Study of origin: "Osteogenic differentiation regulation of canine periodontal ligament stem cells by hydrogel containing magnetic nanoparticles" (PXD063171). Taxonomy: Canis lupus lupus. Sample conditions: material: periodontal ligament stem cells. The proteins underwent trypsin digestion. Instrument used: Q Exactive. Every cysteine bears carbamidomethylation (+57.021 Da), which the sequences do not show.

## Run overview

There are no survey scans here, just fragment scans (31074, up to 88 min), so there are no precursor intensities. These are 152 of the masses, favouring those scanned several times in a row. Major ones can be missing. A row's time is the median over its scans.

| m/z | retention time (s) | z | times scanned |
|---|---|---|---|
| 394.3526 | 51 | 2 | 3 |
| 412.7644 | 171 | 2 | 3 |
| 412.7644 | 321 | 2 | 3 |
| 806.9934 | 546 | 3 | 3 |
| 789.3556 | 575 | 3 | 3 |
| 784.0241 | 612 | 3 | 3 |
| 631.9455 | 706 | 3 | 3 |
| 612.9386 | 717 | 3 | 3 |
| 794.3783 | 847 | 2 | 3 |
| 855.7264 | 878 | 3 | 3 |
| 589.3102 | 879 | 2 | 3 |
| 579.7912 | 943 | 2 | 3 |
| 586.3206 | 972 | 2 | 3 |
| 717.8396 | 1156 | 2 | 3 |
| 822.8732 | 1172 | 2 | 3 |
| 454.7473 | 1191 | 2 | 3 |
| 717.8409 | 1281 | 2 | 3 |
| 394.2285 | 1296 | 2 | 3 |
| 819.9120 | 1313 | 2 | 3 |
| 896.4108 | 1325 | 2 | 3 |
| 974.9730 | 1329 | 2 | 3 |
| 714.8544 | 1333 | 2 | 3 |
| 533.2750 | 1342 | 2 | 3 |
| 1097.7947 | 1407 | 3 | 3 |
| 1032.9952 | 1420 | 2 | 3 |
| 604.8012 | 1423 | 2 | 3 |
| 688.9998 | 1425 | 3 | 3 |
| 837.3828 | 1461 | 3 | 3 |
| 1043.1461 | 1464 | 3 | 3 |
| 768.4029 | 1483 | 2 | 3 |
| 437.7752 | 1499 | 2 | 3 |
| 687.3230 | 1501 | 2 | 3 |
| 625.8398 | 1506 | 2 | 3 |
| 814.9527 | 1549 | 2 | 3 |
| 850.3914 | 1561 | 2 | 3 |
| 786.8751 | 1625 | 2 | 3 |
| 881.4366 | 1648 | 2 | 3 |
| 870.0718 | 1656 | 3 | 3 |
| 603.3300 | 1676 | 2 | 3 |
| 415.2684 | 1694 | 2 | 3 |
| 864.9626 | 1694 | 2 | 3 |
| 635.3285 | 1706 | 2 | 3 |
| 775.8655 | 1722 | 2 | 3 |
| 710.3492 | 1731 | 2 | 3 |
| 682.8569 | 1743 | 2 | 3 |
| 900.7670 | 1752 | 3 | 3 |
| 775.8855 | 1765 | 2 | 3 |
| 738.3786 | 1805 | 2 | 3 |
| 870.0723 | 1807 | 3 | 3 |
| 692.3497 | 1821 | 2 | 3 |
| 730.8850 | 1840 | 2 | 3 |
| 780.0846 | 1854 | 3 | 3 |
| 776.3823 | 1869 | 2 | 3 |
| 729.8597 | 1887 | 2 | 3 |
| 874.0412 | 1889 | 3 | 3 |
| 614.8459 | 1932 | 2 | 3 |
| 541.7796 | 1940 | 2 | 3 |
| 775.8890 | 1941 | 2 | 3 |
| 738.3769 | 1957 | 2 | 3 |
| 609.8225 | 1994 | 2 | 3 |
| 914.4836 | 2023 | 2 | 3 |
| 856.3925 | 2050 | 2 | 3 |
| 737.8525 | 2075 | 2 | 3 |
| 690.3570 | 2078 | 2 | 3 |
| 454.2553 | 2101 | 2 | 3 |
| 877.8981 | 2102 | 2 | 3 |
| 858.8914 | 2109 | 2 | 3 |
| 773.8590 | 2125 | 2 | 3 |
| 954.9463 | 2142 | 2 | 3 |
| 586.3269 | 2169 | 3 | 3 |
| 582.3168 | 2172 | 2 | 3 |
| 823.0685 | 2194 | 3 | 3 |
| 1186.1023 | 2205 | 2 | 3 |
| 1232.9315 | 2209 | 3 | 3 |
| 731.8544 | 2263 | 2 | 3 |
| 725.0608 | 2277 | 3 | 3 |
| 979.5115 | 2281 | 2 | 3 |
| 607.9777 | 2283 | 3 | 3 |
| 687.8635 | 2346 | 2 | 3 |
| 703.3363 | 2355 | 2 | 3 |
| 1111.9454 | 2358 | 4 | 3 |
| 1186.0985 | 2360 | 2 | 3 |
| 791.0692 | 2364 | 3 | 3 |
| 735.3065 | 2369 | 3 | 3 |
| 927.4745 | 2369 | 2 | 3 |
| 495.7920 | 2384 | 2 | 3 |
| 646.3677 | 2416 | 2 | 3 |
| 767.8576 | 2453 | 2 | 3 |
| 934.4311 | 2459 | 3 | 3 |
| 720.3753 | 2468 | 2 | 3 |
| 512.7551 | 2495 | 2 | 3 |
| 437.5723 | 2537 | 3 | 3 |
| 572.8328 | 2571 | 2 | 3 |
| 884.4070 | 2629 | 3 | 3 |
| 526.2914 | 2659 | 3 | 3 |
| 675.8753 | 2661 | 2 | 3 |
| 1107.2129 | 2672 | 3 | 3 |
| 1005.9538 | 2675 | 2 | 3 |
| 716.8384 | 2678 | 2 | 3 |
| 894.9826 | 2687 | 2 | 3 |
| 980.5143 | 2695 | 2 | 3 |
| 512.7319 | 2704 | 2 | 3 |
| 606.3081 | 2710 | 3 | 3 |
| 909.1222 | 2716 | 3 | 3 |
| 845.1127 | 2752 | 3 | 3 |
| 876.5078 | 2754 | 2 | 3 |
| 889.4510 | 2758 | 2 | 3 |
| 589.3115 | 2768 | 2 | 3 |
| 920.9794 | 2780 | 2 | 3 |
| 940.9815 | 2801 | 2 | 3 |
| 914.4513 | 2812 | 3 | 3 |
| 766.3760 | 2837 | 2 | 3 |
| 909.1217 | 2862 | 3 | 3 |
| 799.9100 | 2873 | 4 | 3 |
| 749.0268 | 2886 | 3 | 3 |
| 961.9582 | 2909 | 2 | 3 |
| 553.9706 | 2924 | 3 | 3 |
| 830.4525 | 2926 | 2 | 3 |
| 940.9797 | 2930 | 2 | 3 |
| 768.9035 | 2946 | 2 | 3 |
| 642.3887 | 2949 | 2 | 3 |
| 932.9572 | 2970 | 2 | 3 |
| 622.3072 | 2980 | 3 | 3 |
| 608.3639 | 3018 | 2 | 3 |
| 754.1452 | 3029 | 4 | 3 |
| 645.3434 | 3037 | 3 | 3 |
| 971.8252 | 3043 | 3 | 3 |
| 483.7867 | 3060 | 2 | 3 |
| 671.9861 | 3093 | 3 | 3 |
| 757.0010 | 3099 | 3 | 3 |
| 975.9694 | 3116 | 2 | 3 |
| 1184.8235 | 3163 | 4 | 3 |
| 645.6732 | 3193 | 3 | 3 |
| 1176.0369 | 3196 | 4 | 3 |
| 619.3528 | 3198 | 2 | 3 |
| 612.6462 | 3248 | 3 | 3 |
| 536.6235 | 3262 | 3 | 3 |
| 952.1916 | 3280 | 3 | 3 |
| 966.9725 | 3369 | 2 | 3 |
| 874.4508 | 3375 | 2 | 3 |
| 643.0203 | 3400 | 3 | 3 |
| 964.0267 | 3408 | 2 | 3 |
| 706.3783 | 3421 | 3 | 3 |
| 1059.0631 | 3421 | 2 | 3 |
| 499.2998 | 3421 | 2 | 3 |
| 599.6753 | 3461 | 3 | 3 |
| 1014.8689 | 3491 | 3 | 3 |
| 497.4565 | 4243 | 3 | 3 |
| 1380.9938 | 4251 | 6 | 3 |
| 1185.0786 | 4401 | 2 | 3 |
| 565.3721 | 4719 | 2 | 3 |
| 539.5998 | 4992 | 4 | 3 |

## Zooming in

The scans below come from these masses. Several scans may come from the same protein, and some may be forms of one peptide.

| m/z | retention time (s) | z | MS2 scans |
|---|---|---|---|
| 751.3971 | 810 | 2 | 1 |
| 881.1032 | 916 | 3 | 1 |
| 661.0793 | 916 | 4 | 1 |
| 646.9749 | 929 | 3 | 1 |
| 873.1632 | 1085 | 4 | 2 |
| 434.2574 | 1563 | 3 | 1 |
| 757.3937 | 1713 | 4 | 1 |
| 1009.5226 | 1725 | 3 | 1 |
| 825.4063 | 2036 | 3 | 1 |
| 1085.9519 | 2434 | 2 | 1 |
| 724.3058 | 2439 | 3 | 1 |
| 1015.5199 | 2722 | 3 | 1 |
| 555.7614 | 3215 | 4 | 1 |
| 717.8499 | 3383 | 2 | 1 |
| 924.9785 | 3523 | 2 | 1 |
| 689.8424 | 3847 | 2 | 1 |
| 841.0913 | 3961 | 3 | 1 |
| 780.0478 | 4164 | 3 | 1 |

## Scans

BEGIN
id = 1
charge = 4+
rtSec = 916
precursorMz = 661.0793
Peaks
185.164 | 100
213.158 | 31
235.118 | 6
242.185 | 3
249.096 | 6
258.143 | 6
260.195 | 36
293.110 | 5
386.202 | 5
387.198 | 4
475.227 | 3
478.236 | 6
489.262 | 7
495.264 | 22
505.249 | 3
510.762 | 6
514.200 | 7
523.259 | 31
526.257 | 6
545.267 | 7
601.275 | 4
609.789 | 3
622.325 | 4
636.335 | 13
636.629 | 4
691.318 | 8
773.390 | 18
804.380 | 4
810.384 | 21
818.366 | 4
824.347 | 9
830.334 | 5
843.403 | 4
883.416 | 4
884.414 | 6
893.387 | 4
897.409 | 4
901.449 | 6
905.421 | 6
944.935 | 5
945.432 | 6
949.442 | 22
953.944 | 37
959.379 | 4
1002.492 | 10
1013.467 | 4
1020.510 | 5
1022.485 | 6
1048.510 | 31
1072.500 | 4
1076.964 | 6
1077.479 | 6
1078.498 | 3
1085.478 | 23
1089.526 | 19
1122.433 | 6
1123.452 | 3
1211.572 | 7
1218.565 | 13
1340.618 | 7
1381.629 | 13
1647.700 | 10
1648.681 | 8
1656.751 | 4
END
Identified fragments: 185.164 a2+, 213.158 b2+, 235.118 int. HP, 242.185 y2-H2O+, 258.143 int. SGI, 260.195 y2+, 293.110 int. YE, 386.202 int. SGIQ, 387.198 y6++, 489.262 y4+, 514.200 int. HFND, 545.267 y9++, 601.275 y10-NH3++, 609.789 y10++, 622.325 b14-NH3++, 636.335 y5+, 691.318 y11++, 773.390 y6+, 810.384 y23+++, 843.403 y24+++, 884.414 y7-NH3+, 901.449 y7+, 905.421 y17++, 944.935 y18-H2O++, 945.432 y18-NH3++, 953.944 y18++, 1002.492 y8+, 1013.467 y19-H2O++, 1072.500 y9-NH3+, 1089.526 y9+, 1218.565 y10+, 1381.629 y11+
Proposed peptide: LVSGIQHPGSAGGVYESTQHFNDIK
How sure: 99%
Could also be: none in contention
From: Lectin, mannose binding 1 (LMAN1, A0A8C0MS49)

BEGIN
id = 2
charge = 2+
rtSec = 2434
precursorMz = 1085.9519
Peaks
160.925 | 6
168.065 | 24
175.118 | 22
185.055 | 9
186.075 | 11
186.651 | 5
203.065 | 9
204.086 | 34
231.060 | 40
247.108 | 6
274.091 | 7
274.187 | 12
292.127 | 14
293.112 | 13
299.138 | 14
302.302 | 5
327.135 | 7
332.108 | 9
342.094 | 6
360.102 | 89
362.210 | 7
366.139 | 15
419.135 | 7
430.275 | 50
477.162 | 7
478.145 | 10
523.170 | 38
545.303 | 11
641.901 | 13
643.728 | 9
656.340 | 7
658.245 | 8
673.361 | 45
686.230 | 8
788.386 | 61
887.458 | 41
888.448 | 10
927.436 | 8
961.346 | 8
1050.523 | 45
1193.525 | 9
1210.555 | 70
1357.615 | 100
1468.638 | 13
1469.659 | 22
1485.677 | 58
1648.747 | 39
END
Identified fragments: 175.118 y1+, 203.065 a2+, 231.060 b2+, 274.187 y2+, 292.127 int. YQ, 293.112 int. EY, 299.138 int. YY-CO, 327.135 int. YY, 332.108 a3+, 342.094 b3-H2O+, 360.102 b3+, 430.275 y4+, 523.170 b4+, 545.303 y5+, 656.340 y6-NH3+, 673.361 y6+, 686.230 b5+, 788.386 y7+, 887.458 y8+, 961.346 b7+, 1050.523 y9+, 1193.525 y10-NH3+, 1210.555 y10+, 1357.615 y11+, 1468.638 y12-NH3+, 1485.677 y12+, 1648.747 y13+
Proposed peptide: DDEYYQFCYVDQDGVVR
How sure: 99%
Could also be: none in contention
From: Calcium-binding and coiled-coil domain-containing protein 2 (CALCOCO2, A0A8C0LWK6)

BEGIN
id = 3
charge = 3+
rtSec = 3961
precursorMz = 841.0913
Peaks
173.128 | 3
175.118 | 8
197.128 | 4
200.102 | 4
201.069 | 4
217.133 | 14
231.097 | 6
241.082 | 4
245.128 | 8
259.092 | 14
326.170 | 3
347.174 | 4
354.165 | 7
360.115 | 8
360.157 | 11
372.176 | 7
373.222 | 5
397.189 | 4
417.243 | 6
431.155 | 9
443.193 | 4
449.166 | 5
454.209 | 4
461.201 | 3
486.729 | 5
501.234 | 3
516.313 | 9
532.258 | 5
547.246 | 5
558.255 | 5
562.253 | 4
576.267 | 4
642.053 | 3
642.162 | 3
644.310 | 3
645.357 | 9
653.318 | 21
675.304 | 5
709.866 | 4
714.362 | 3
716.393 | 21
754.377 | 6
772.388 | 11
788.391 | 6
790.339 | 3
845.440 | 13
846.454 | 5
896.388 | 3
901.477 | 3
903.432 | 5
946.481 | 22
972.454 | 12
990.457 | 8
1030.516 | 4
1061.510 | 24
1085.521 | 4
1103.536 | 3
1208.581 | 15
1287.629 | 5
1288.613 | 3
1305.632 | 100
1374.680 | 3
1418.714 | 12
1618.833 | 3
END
Identified fragments: 175.118 y1+, 197.128 int. PV, 217.133 int. PF-CO, 231.097 a2+, 241.082 b2-H2O+, 245.128 int. PF, 259.092 b2+, 354.165 b3-H2O+, 360.157 int. PFD, 372.176 b3+, 417.243 y3+, 461.201 int. PFDT, 501.234 b4-H2O+, 516.313 y4+, 558.255 b5-H2O+, 576.267 b5+, 644.310 y11-H2O++, 645.357 y5+, 653.318 y11++, 709.866 y12++, 716.393 y6+, 754.377 b7-H2O+, 772.388 b7+, 845.440 y7+, 903.432 b8+, 946.481 y8+, 972.454 b9-H2O+, 990.457 b9+, 1061.510 y9+, 1103.536 b10+, 1208.581 y10+, 1287.629 y11-H2O+, 1288.613 y11-NH3+, 1305.632 y11+, 1418.714 y12+, 1618.833 y14+
Proposed peptide: EEIFGPVMSILPFDTEAEVLER
How sure: 99%
Could also be: none in contention
From: 4-trimethylaminobutyraldehyde dehydrogenase (A0A8C0SYE4)

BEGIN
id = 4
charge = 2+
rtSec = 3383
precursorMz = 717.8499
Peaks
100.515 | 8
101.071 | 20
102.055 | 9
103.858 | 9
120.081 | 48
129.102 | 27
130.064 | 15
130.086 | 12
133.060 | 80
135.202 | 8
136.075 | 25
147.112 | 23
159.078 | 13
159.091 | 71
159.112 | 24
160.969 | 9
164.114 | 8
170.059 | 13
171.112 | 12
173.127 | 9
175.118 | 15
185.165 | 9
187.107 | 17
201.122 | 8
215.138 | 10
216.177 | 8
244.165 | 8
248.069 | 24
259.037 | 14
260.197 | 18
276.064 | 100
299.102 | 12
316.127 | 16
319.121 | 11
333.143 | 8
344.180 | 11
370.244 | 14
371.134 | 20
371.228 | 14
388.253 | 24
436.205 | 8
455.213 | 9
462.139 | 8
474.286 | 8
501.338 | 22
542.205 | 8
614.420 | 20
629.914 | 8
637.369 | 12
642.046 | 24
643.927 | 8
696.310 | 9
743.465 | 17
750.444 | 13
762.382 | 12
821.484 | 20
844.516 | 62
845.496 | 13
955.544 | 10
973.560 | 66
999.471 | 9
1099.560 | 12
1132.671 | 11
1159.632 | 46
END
Identified fragments: 101.071 immonium Q, 102.055 immonium E, 129.102 y1-H2O+, 130.086 y1-NH3+, 147.112 y1+, 159.091 immonium W, 248.069 a2+, 260.197 y2+, 276.064 b2+, 316.127 int. WE, 344.180 int. TEL, 370.244 y3-H2O+, 371.228 y3-NH3+, 388.253 y3+, 462.139 b3+, 501.338 y4+, 614.420 y5+, 743.465 y6+, 844.516 y7+, 955.544 y8-H2O+, 973.560 y8+, 1159.632 y9+
Proposed peptide: DCWETELLQLK
How sure: 99%
Could also be: none in contention
From: Calcium-binding and coiled-coil domain-containing protein 2 (CALCOCO2, A0A8C0LWK6)

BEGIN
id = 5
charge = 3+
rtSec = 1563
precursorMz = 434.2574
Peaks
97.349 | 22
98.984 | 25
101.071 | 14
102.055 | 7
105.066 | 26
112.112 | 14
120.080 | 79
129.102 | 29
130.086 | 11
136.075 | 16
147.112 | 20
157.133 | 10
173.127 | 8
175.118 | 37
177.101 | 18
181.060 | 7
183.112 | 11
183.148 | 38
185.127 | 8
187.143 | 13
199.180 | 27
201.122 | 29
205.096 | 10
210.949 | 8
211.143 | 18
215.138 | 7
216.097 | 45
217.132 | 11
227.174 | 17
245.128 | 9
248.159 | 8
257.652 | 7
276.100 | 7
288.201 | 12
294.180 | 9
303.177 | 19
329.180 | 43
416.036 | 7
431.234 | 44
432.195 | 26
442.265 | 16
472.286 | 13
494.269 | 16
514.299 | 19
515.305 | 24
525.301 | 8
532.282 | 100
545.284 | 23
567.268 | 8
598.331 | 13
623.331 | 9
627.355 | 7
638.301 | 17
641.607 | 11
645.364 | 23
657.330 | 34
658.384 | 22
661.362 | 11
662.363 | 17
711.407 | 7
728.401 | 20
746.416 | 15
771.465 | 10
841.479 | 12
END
Identified fragments: 101.071 immonium Q, 175.118 y1+, 216.097 b2+, 303.177 y2+, 329.180 b3+, 431.234 y3+, 442.265 b4+, 532.282 y4+, 627.355 y5-H2O+, 645.364 y5+, 728.401 y6-H2O+, 746.416 y6+, 841.479 y7-H2O+
Proposed peptide: SQLLLTLTQQR
How sure: 99%
Could also be: none in contention
From: Calcium-binding and coiled-coil domain-containing protein 2 (CALCOCO2, A0A8C0LWK6)

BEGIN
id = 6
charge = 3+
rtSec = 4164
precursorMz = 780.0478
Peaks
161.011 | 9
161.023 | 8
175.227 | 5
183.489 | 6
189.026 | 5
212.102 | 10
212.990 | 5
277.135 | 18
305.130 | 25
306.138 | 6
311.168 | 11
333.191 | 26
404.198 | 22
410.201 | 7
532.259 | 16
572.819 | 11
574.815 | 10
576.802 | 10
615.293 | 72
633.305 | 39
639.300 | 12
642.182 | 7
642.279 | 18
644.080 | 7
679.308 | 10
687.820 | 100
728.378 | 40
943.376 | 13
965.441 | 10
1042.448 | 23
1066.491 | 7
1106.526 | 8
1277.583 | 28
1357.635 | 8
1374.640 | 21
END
Identified fragments: 212.102 int. PN, 277.135 a2+, 305.130 b2+, 333.191 y2+, 404.198 b3+, 410.201 int. PPNT, 532.259 b4+, 615.293 b5-H2O+, 633.305 b5+, 639.300 y11++, 679.308 y12-NH3++, 687.820 y12++, 728.378 b6-H2O+, 965.441 y8+, 1066.491 y9+, 1277.583 y11+, 1357.635 y12-NH3+, 1374.640 y12+
Proposed peptide: [Delta:H(2)C(2)]-FMVQTIFAPPNTSDMEAVWK
How sure: 40%
Could also be: none in contention
From: VAMP associated protein A (VAPA, A0A8C0QN06), if the peptide is right

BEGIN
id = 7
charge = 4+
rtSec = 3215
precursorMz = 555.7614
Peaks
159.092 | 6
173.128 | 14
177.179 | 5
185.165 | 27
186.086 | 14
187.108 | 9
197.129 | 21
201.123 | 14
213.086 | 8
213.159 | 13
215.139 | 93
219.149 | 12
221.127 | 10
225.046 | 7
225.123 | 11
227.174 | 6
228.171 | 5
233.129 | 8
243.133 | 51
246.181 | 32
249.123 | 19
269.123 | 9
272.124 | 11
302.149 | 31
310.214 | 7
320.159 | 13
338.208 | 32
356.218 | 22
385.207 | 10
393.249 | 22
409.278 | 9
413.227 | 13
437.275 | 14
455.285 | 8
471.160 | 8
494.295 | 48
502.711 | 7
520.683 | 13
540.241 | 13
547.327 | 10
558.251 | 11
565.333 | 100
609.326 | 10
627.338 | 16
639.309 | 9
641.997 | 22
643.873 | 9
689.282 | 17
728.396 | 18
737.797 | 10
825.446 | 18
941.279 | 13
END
Identified fragments: none
Proposed peptide: unknown

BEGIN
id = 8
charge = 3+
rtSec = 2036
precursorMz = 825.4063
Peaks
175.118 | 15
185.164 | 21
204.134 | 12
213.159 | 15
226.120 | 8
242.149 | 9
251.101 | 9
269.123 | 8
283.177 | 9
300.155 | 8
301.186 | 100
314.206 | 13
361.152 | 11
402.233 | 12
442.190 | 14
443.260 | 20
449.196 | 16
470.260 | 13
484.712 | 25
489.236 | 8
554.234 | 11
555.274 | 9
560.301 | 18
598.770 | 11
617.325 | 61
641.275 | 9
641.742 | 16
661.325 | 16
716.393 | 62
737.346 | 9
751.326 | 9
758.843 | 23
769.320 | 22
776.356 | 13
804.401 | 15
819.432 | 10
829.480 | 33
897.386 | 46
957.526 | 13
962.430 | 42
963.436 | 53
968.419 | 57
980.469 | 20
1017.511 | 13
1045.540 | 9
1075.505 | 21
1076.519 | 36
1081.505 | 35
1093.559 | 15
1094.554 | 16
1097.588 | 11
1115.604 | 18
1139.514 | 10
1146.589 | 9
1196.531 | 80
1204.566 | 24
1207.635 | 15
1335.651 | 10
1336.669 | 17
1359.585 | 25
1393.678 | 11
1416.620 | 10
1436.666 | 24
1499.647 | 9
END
Identified fragments: 204.134 y2+, 242.149 int. QL, 283.177 y3-H2O+, 300.155 int. ALD, 301.186 y3+, 402.233 y4+, 449.196 b8++, 470.260 y10-H2O++, 484.712 b9++, 554.234 b5+, 560.301 y6+, 598.770 b11++, 617.325 y7+, 641.275 b6+, 716.393 y8+, 751.326 b7-H2O+, 769.320 b7+, 829.480 y9+, 897.386 b8+, 957.526 y10+, 968.419 b9+, 1081.505 b10+, 1097.588 y12-H2O+, 1115.604 y12+, 1196.531 b11+, 1359.585 b12+, 1393.678 y14+, 1416.620 b13+, 1499.647 b14-H2O+
Proposed peptide: [Gln->pyro-Glu]-QGTFHSQQALDYGTQLVGGTTPGK
How sure: 99%
Could also be: none in contention
From: Succinate--CoA ligase [ADP/GDP-forming] subunit alpha, mitochondrial (SUCLG1, A0A8C0N6R2)
Probable co-eluting peptide: LVTMQIWDTAGQER, 2+, precursor 824.41. Ions: 175.118 y1+, 213.159 b2+, 314.206 b3+, 661.325 y6+, 776.356 y7+, 962.430 y8+

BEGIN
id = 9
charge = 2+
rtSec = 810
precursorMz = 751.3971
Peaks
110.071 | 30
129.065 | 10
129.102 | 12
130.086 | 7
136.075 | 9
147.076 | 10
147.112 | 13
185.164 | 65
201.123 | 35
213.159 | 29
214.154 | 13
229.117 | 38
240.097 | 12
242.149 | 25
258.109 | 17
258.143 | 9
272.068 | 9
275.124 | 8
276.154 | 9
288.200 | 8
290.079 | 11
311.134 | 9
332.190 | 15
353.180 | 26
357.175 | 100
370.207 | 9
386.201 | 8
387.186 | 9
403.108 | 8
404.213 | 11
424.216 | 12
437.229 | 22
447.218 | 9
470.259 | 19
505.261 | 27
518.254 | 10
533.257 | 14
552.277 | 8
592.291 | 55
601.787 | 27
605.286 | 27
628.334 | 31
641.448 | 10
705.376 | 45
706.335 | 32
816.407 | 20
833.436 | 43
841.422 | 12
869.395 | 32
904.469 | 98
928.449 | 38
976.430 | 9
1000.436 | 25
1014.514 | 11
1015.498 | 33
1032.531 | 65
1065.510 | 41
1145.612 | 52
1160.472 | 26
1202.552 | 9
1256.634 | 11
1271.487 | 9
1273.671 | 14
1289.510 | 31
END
Identified fragments: 129.102 y1-H2O+, 130.086 y1-NH3+, 147.112 y1+, 201.123 a2+, 214.154 int. QL-CO, 229.117 b2+, 240.097 int. EQ-H2O, 242.149 int. QL, 258.109 int. EQ, 258.143 y2-H2O+, 276.154 y2+, 357.175 b3+, 370.207 int. QLQ, 386.201 y3-H2O+, 387.186 y3-NH3+, 404.213 y3+, 470.259 b4+, 505.261 y4+, 592.291 y5+, 628.334 y11-H2O++, 705.376 y6+, 816.407 y7-NH3+, 833.436 y7+, 904.469 y8+, 1014.514 y9-H2O+, 1015.498 y9-NH3+, 1032.531 y9+, 1145.612 y10+, 1256.634 y11-NH3+, 1273.671 y11+
Proposed peptide: VEQLQAQLSTQEK
How sure: 99%
Could also be: none in contention
From: Calcium-binding and coiled-coil domain-containing protein 2 (CALCOCO2, A0A8C0LWK6)
Probable co-eluting peptide: VIECMYTSADGQK, 2+, precursor 751.34. Ions: 213.159 b2+, 332.190 y3+, 447.218 y4+, 518.254 y5+, 605.286 y6+, 706.335 y7+, 869.395 y8+, 1000.436 y9+, 1160.472 y10+, 1289.510 y11+

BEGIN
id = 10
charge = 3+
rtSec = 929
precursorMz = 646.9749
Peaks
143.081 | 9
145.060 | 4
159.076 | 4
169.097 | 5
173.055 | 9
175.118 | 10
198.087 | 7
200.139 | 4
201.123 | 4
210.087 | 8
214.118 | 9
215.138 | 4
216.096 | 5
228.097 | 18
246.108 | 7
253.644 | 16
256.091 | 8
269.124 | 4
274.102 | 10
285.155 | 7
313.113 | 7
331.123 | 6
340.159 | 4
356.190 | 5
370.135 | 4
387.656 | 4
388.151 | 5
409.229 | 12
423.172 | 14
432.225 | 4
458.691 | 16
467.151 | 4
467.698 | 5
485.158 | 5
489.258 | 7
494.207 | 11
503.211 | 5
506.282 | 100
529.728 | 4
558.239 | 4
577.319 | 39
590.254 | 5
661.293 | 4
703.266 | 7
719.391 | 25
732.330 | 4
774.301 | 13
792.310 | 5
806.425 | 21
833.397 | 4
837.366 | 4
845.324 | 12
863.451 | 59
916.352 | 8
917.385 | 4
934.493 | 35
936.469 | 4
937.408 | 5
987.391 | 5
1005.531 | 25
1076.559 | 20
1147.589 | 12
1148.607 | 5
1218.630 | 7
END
Identified fragments: 143.081 int. AA, 145.060 a2+, 159.076 int. GT, 169.097 int. AP, 173.055 b2+, 175.118 y1+, 198.087 int. GTG-H2O, 214.118 int. AAA, 216.096 int. GTG, 246.108 a3+, 253.644 y4++, 256.091 b3-H2O+, 274.102 b3+, 285.155 int. AAAA, 313.113 b4-H2O+, 331.123 b4+, 370.135 b5-H2O+, 409.229 y3+, 432.225 y9++, 485.158 b6-H2O+, 489.258 y4-NH3+, 506.282 y4+, 577.319 y5+, 703.266 b8-H2O+, 719.391 y7+, 774.301 b9-H2O+, 792.310 b9+, 806.425 y8+, 833.397 y19++, 863.451 y9+, 1076.559 y12+, 1147.589 y13+, 1218.630 y14+
Proposed peptide: DGTGGDFAAAAAAGSAAAPPHR
How sure: 99%
Could also be: none in contention
From: Lectin, mannose binding 1 (LMAN1, A0A8C0MS49)

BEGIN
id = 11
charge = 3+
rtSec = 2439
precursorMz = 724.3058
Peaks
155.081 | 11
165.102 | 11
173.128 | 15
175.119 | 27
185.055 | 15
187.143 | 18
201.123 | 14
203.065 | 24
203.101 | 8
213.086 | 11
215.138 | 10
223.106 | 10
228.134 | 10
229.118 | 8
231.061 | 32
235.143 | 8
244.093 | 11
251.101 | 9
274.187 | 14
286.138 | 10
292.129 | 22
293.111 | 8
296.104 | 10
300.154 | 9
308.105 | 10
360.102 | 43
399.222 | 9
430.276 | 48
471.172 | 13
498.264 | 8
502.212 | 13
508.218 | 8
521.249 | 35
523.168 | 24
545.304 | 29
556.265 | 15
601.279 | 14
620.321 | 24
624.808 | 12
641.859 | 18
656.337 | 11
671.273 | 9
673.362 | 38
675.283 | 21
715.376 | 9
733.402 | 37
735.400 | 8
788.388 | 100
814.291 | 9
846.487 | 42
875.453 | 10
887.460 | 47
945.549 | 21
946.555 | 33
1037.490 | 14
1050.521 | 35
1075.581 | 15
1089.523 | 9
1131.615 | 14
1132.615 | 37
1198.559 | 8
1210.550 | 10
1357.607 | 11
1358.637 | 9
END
The same neutral mass as scan 2, at another charge and at about the same time. Recurring here: scan 2's y4+, y5+, y6+, y7+, y8+, y9+, y10+ and y11+.
Identified fragments: 175.119 y1+, 203.065 a2+, 231.061 b2+, 244.093 int. DQ, 274.187 y2+, 292.129 int. YQ, 293.111 int. EY, 308.105 int. FC, 360.102 b3+, 430.276 y4+, 471.172 int. FCY, 523.168 b4+, 545.304 y5+, 656.337 y6-NH3+, 673.362 y6+, 788.388 y7+, 814.291 b6+, 887.460 y8+, 1050.521 y9+, 1210.550 y10+, 1357.607 y11+
Proposed peptide: DDEYYQFCYVDQDGVVR
How sure: 99%
Could also be: none in contention
From: Calcium-binding and coiled-coil domain-containing protein 2 (CALCOCO2, A0A8C0LWK6)

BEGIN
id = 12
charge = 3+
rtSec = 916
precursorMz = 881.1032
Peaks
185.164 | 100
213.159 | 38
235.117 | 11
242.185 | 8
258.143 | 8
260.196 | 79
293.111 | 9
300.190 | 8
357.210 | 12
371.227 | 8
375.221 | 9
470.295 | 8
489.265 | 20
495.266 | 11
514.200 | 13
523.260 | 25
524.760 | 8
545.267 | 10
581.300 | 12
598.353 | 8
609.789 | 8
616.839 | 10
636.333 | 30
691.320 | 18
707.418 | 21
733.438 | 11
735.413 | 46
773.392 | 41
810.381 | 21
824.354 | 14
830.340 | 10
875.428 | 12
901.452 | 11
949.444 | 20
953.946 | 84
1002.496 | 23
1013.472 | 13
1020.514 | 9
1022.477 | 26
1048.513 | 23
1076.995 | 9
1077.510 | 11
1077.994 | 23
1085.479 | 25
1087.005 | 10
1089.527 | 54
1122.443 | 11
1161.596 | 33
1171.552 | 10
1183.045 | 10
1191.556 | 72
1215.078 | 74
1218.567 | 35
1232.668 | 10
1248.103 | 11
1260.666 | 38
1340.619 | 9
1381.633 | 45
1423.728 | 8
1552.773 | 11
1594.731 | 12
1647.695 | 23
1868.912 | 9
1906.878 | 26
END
Same neutral mass as scan 1, at another charge and at about the same time. The peaks in common include that scan's y9+, y9++, y10+, y10++, y11+, y11++, y18++ and y23+++.
Identified fragments: 185.164 a2+, 213.159 b2+, 235.117 int. HP, 242.185 y2-H2O+, 258.143 int. SGI, 260.196 y2+, 293.111 int. YE, 300.190 b3+, 357.210 b4+, 375.221 y3+, 470.295 b5+, 489.265 y4+, 514.200 int. HFND, 545.267 y9++, 581.300 b13++, 598.353 b6+, 609.789 y10++, 636.333 y5+, 691.320 y11++, 707.418 a7+, 735.413 b7+, 773.392 y6+, 810.381 y23+++, 875.428 precursor-NH3+++, 901.452 y7+, 953.946 y18++, 1002.496 y8+, 1013.472 y19-H2O++, 1022.477 y19++, 1077.510 y20-H2O++, 1077.994 y20-NH3++, 1089.527 y9+, 1161.596 b13+, 1171.552 y22++, 1183.045 b23-NH3++, 1191.556 b23++, 1215.078 y23++, 1218.567 y10+, 1232.668 a14+, 1248.103 b24++, 1260.666 b14+, 1381.633 y11+, 1423.728 b15+, 1552.773 b16+, 1594.731 y14+, 1868.912 b19+, 1906.878 y18+
Proposed peptide: LVSGIQHPGSAGGVYESTQHFNDIK
How sure: 99%
Could also be: none in contention
From: Lectin, mannose binding 1 (LMAN1, A0A8C0MS49)

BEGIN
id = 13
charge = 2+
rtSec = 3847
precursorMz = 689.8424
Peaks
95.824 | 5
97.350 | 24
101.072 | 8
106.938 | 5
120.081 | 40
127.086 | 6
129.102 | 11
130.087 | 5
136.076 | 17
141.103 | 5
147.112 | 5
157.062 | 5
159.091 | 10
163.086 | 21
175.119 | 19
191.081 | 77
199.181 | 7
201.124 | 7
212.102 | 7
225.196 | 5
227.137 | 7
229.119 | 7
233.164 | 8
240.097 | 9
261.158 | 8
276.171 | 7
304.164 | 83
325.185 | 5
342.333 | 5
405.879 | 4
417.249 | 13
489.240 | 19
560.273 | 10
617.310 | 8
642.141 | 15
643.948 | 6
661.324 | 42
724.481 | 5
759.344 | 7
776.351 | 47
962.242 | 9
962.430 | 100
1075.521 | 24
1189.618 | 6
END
Identified fragments: 101.072 immonium Q, 120.081 immonium F, 159.091 immonium W, 163.086 a1+, 175.119 y1+, 191.081 b1+, 276.171 a2+, 304.164 b2+, 417.249 b3+, 489.240 y4+, 560.273 y5+, 661.324 y6+, 776.351 y7+, 962.430 y8+, 1075.521 b9+
Proposed peptide: [Carbamyl]-FLIWDTAGQER
How sure: 90%
Could also be: none in contention
From: VAMP associated protein A (VAPA, A0A8C0QN06)

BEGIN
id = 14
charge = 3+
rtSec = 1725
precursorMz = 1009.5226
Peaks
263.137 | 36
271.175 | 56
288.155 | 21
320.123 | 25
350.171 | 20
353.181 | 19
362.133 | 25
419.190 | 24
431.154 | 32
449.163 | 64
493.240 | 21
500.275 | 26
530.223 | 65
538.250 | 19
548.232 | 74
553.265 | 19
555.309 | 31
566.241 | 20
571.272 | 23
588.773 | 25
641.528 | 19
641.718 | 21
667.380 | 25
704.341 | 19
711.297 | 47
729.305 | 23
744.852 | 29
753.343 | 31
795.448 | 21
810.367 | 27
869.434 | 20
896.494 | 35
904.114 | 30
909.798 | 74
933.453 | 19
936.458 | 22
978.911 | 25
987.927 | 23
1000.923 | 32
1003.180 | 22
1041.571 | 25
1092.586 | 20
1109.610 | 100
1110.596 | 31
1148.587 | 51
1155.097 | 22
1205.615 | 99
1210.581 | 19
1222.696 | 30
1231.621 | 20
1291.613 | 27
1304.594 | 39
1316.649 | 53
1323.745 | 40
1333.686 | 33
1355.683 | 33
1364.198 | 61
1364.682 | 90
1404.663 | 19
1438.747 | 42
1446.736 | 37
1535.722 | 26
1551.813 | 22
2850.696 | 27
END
Identified fragments: 271.175 y2-NH3+, 555.309 y9++, 795.448 y6+, 896.494 y7+, 1003.180 precursor-H2O+++, 1092.586 y9-NH3+, 1109.610 y9+, 1222.696 y10+, 1231.621 b13+, 1323.745 y11+, 1355.683 y24-NH3++, 1364.198 y24++
Proposed peptide: GAGIPGHQGQVTQQDLDTIVNTQHEILR picked at isotope +1
How sure: 90%
Could also be: none in contention
From: Lectin, mannose binding 1 (LMAN1, A0A8C0MS49)

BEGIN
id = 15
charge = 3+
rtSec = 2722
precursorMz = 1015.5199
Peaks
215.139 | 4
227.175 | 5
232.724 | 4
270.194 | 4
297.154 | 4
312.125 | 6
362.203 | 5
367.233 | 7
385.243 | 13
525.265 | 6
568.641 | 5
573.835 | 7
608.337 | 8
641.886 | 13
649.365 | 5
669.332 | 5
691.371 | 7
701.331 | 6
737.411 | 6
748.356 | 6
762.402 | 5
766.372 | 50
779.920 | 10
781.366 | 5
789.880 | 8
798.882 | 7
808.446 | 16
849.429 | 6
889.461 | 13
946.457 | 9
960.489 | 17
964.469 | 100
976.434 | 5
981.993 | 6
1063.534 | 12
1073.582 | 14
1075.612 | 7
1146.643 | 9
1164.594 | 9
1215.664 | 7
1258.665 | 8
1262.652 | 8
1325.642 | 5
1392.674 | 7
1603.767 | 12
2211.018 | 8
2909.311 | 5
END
Identified fragments: 215.139 int. IT, 362.203 y3+, 367.233 b4-H2O+, 385.243 b4+, 525.265 y4+, 737.411 b8+, 748.356 y7-H2O+, 766.372 y7+, 808.446 b9+, 946.457 y9-H2O+, 964.469 y9+, 1063.534 y10+, 1075.612 b12+, 1146.643 b13+, 1164.594 y11+, 1215.664 b14-H2O+, 1392.674 y13+
Proposed peptide: LGITPPGTAPAVASMSSINNTVPTPGSYNTK picked at isotope +1
How sure: 90%
Could also be: none in contention
From: VAMP associated protein A (VAPA, A0A8C0QN06)

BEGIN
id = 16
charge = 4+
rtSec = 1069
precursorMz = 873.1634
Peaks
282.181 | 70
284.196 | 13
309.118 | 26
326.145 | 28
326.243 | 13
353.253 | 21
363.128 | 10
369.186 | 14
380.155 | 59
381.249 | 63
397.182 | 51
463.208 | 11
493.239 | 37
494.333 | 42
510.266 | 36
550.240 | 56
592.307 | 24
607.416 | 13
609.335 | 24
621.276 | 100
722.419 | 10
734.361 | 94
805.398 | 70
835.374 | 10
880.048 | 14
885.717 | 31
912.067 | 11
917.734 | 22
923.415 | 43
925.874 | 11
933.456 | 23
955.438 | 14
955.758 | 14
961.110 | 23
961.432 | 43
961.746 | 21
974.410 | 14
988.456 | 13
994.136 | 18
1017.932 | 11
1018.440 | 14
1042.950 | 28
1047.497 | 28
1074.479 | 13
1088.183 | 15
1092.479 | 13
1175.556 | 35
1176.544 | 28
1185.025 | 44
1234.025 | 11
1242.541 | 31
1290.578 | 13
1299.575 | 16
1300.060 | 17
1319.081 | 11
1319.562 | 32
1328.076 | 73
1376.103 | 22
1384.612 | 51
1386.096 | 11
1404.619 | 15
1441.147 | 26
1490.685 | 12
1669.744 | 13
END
Identified fragments: 282.181 int. PAI, 284.196 int. AIV, 309.118 b3-NH3+, 326.145 b3+, 326.243 int. IVI, 369.186 a4+, 380.155 b4-NH3+, 381.249 int. PAIV, 397.182 b4+, 463.208 y3+, 493.239 b5-NH3+, 494.333 int. PAIVI, 510.266 b5+, 550.240 y4+, 592.307 b6-NH3+, 607.416 int. PAIVII, 609.335 b6+, 621.276 y5+, 722.419 b7+, 734.361 y6+, 805.398 y7+, 835.374 y15++, 885.717 y24+++, 923.415 y25+++, 933.456 y8+, 961.110 y26+++, 994.136 y27+++, 1042.950 y18++, 1047.497 y9+, 1092.479 y19++, 1175.556 y11+, 1185.025 y21++, 1234.025 y22-NH3++, 1242.541 y22++, 1290.578 y12+, 1319.562 y24-NH3++, 1328.076 y24++, 1376.103 y25-NH3++, 1384.612 y25++, 1404.619 y13+, 1441.147 y26++, 1490.685 y27++, 1669.744 y15+
Proposed peptide: NNPAIVIIGNN[Deamidated]GQVHYDHQNDGANQALASCQR
How sure: 95%
Could also be: none in contention
From: Lectin, mannose binding 1 (LMAN1, A0A8C0MS49)

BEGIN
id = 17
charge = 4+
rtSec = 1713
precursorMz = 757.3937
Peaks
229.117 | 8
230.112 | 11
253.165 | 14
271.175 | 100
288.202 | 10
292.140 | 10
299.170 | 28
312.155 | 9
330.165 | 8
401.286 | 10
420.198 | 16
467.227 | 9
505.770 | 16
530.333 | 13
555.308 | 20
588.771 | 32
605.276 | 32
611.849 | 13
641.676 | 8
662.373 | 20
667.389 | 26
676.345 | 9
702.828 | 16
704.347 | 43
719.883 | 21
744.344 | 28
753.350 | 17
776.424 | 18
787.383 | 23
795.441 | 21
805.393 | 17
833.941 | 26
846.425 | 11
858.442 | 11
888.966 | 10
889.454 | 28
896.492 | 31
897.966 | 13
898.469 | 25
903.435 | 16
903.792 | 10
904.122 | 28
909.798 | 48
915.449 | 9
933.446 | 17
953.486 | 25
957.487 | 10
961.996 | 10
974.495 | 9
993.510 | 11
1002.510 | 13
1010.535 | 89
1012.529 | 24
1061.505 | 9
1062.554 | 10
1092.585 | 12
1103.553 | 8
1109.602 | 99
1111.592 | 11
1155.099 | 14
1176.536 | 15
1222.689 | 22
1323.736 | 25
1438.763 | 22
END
Identified fragments: 229.117 int. DL, 230.112 int. TQ, 271.175 y2-NH3+, 288.202 y2+, 292.140 int. PGH, 299.170 b4+, 312.155 int. LDT-H2O, 330.165 int. LDT, 401.286 y3+, 420.198 int. PGHQ, 505.770 y8++, 530.333 y4+, 555.308 y9++, 605.276 int. PGHQGQ, 611.849 y10++, 641.676 y16+++, 662.373 y11++, 667.389 y5+, 719.883 y12++, 776.424 y13++, 795.441 y6+, 833.941 y14++, 858.442 y22+++, 888.966 y15-H2O++, 889.454 y15-NH3++, 896.492 y7+, 897.966 y15++, 898.469 y15++ 13C, 903.435 b10+, 909.798 y24+++, 953.486 y16-NH3++, 961.996 y16++, 993.510 y8-NH3+, 1002.510 b11+, 1010.535 y8+, 1012.529 y17++, 1092.585 y9-NH3+, 1103.553 b12+, 1109.602 y9+, 1222.689 y10+, 1323.736 y11+, 1438.763 y12+
Proposed peptide: GAGIPGHQGQVTQQDLDTIVNTQHEILR picked at isotope +1
How sure: 99%
Could also be: none in contention
From: Lectin, mannose binding 1 (LMAN1, A0A8C0MS49)

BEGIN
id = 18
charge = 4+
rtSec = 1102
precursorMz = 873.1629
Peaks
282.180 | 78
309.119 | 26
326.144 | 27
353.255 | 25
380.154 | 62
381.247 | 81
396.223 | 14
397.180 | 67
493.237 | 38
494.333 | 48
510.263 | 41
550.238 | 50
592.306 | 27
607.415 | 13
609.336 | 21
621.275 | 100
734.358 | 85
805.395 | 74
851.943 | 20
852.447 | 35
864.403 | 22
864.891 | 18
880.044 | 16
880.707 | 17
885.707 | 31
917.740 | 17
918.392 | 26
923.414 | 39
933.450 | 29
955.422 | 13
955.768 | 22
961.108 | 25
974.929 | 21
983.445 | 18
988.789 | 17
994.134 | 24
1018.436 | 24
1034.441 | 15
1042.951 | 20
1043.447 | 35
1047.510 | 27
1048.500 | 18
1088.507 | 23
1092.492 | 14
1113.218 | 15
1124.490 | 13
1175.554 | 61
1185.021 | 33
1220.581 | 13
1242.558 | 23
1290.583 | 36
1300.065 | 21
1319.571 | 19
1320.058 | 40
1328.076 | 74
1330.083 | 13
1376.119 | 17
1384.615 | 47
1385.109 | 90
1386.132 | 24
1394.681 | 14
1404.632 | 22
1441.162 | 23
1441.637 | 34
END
The same precursor as scan 16. Shared peaks include that scan's y22++, y24++, y24+++, y25++, y25+++, y26++, y26+++ and y27+++.
Identified fragments: 282.180 int. PAI, 309.119 b3-NH3+, 326.144 b3+, 380.154 b4-NH3+, 381.247 int. PAIV, 396.223 int. NPAI, 397.180 b4+, 493.237 b5-NH3+, 494.333 int. PAIVI, 510.263 b5+, 550.238 y4+, 592.306 b6-NH3+, 607.415 int. PAIVII, 609.336 b6+, 621.275 y5+, 734.358 y6+, 805.395 y7+, 885.707 y24+++, 923.414 y25+++, 933.450 y8+, 961.108 y26+++, 994.134 y27+++, 1034.441 y18-NH3++, 1042.951 y18++, 1043.447 y18++ 13C, 1047.510 y9+, 1092.492 y19++, 1175.554 y11+, 1185.021 y21++, 1242.558 y22++, 1290.583 y12+, 1319.571 y24-NH3++, 1328.076 y24++, 1376.119 y25-NH3++, 1384.615 y25++, 1385.109 y25++ 13C, 1404.632 y13+, 1441.162 y26++
Proposed peptide: NNPAIVIIGNN[Deamidated]GQVHYDHQNDGANQALASCQR
How sure: 85%
Could also be: NNPAIVIIGN[Deamidated]NGQVHYDHQNDGANQALASCQR, probability 10%
The doubt is over which residue is modified.
From: Lectin, mannose binding 1 (LMAN1, A0A8C0MS49)

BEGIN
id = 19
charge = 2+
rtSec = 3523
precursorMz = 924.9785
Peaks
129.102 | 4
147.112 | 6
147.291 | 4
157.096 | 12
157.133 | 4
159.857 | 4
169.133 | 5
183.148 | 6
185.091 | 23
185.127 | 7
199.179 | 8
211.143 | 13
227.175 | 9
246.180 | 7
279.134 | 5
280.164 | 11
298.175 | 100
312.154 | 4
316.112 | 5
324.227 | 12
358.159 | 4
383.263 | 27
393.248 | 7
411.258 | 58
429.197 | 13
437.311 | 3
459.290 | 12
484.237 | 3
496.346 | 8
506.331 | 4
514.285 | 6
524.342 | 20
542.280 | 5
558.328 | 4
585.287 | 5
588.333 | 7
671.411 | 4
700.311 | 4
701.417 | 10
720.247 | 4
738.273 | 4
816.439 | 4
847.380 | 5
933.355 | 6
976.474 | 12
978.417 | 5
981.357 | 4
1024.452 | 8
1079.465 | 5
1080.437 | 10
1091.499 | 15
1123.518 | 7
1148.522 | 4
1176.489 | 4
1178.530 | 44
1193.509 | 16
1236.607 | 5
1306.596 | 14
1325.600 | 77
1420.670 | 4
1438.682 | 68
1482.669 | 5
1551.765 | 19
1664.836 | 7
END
Identified fragments: 129.102 y1-H2O+, 147.112 y1+, 157.096 a2+, 183.148 int. PL-CO, 185.091 b2+, 199.179 int. LI-CO, 211.143 int. PL, 227.175 int. LI, 246.180 y2+, 280.164 b3-H2O+, 298.175 b3+, 324.227 int. PLI, 358.159 int. DLE, 383.263 a4+, 393.248 b4-H2O+, 411.258 b4+, 437.311 int. PLII, 459.290 y4+, 496.346 a5+, 506.331 b5-H2O+, 524.342 b5+, 588.333 y5+, 671.411 b6+, 701.417 y6+, 816.439 y7+, 976.474 y8+, 1091.499 y9+, 1148.522 b10+, 1178.530 y10+, 1325.600 y11+, 1420.670 y12-H2O+, 1438.682 y12+, 1551.765 y13+, 1664.836 y14+
Proposed peptide: SPLIIFSDCDLENVVK
How sure: 99%
Could also be: none in contention
From: 4-trimethylaminobutyraldehyde dehydrogenase (A0A8C0SYE4)

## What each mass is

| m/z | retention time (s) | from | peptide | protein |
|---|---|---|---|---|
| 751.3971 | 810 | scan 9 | VEQLQAQLSTQEK | CALCOCO2 |
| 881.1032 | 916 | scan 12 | LVSGIQHPGSAGGVYESTQHFNDIK | LMAN1 |
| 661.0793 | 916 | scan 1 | LVSGIQHPGSAGGVYESTQHFNDIK | LMAN1 |
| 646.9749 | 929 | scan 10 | DGTGGDFAAAAAAGSAAAPPHR | LMAN1 |
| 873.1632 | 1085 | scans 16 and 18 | NNPAIVIIGNN[Deamidated]GQVHYDHQNDGANQALASCQR | LMAN1 |
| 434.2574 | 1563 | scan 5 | SQLLLTLTQQR | CALCOCO2 |
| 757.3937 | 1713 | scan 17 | GAGIPGHQGQVTQQDLDTIVNTQHEILR picked at isotope +1 | LMAN1 |
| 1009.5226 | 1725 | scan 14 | GAGIPGHQGQVTQQDLDTIVNTQHEILR picked at isotope +1 | LMAN1 |
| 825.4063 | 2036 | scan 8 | [Gln->pyro-Glu]-QGTFHSQQALDYGTQLVGGTTPGK | SUCLG1 |
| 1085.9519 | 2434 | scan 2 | DDEYYQFCYVDQDGVVR | CALCOCO2 |
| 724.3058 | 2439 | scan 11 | DDEYYQFCYVDQDGVVR | CALCOCO2 |
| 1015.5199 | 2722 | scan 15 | LGITPPGTAPAVASMSSINNTVPTPGSYNTK picked at isotope +1 | VAPA |
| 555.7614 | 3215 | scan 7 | unknown | - |
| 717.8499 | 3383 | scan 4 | DCWETELLQLK | CALCOCO2 |
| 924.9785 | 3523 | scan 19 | SPLIIFSDCDLENVVK | 4-trimethylaminobutyraldehyde dehydrogenase (A0A8C0SYE4) |
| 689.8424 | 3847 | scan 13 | [Carbamyl]-FLIWDTAGQER | VAPA |
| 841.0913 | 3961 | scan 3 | EEIFGPVMSILPFDTEAEVLER | 4-trimethylaminobutyraldehyde dehydrogenase (A0A8C0SYE4) |
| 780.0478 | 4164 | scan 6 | [Delta:H(2)C(2)]-FMVQTIFAPPNTSDMEAVWK (only a guess) | VAPA, if the peptide is right |

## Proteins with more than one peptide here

- Scans 1, 10, 12, 14, 16, 17 and 18: 4 peptides of Lectin, mannose binding 1 (LMAN1, A0A8C0MS49). These scans cover residues 31-52, 169-200, 382-409 and 424-448 of its 518 residues.
- Scans 2, 4, 5, 9 and 11: 4 peptides of Calcium-binding and coiled-coil domain-containing protein 2 (CALCOCO2, A0A8C0LWK6). These scans cover residues 101-117, 203-213, 230-242 and 266-276 of its 449 residues.
- Scans 3 and 19: 2 peptides of 4-trimethylaminobutyraldehyde dehydrogenase (A0A8C0SYE4). These scans cover residues 283-298 and 414-435 of its 553 residues.
- Scans 13 and 15: 2 peptides of VAMP associated protein A (VAPA, A0A8C0QN06). These scans cover residues 57-67 and 276-306 of its 431 residues. Scan 6 may belong here too.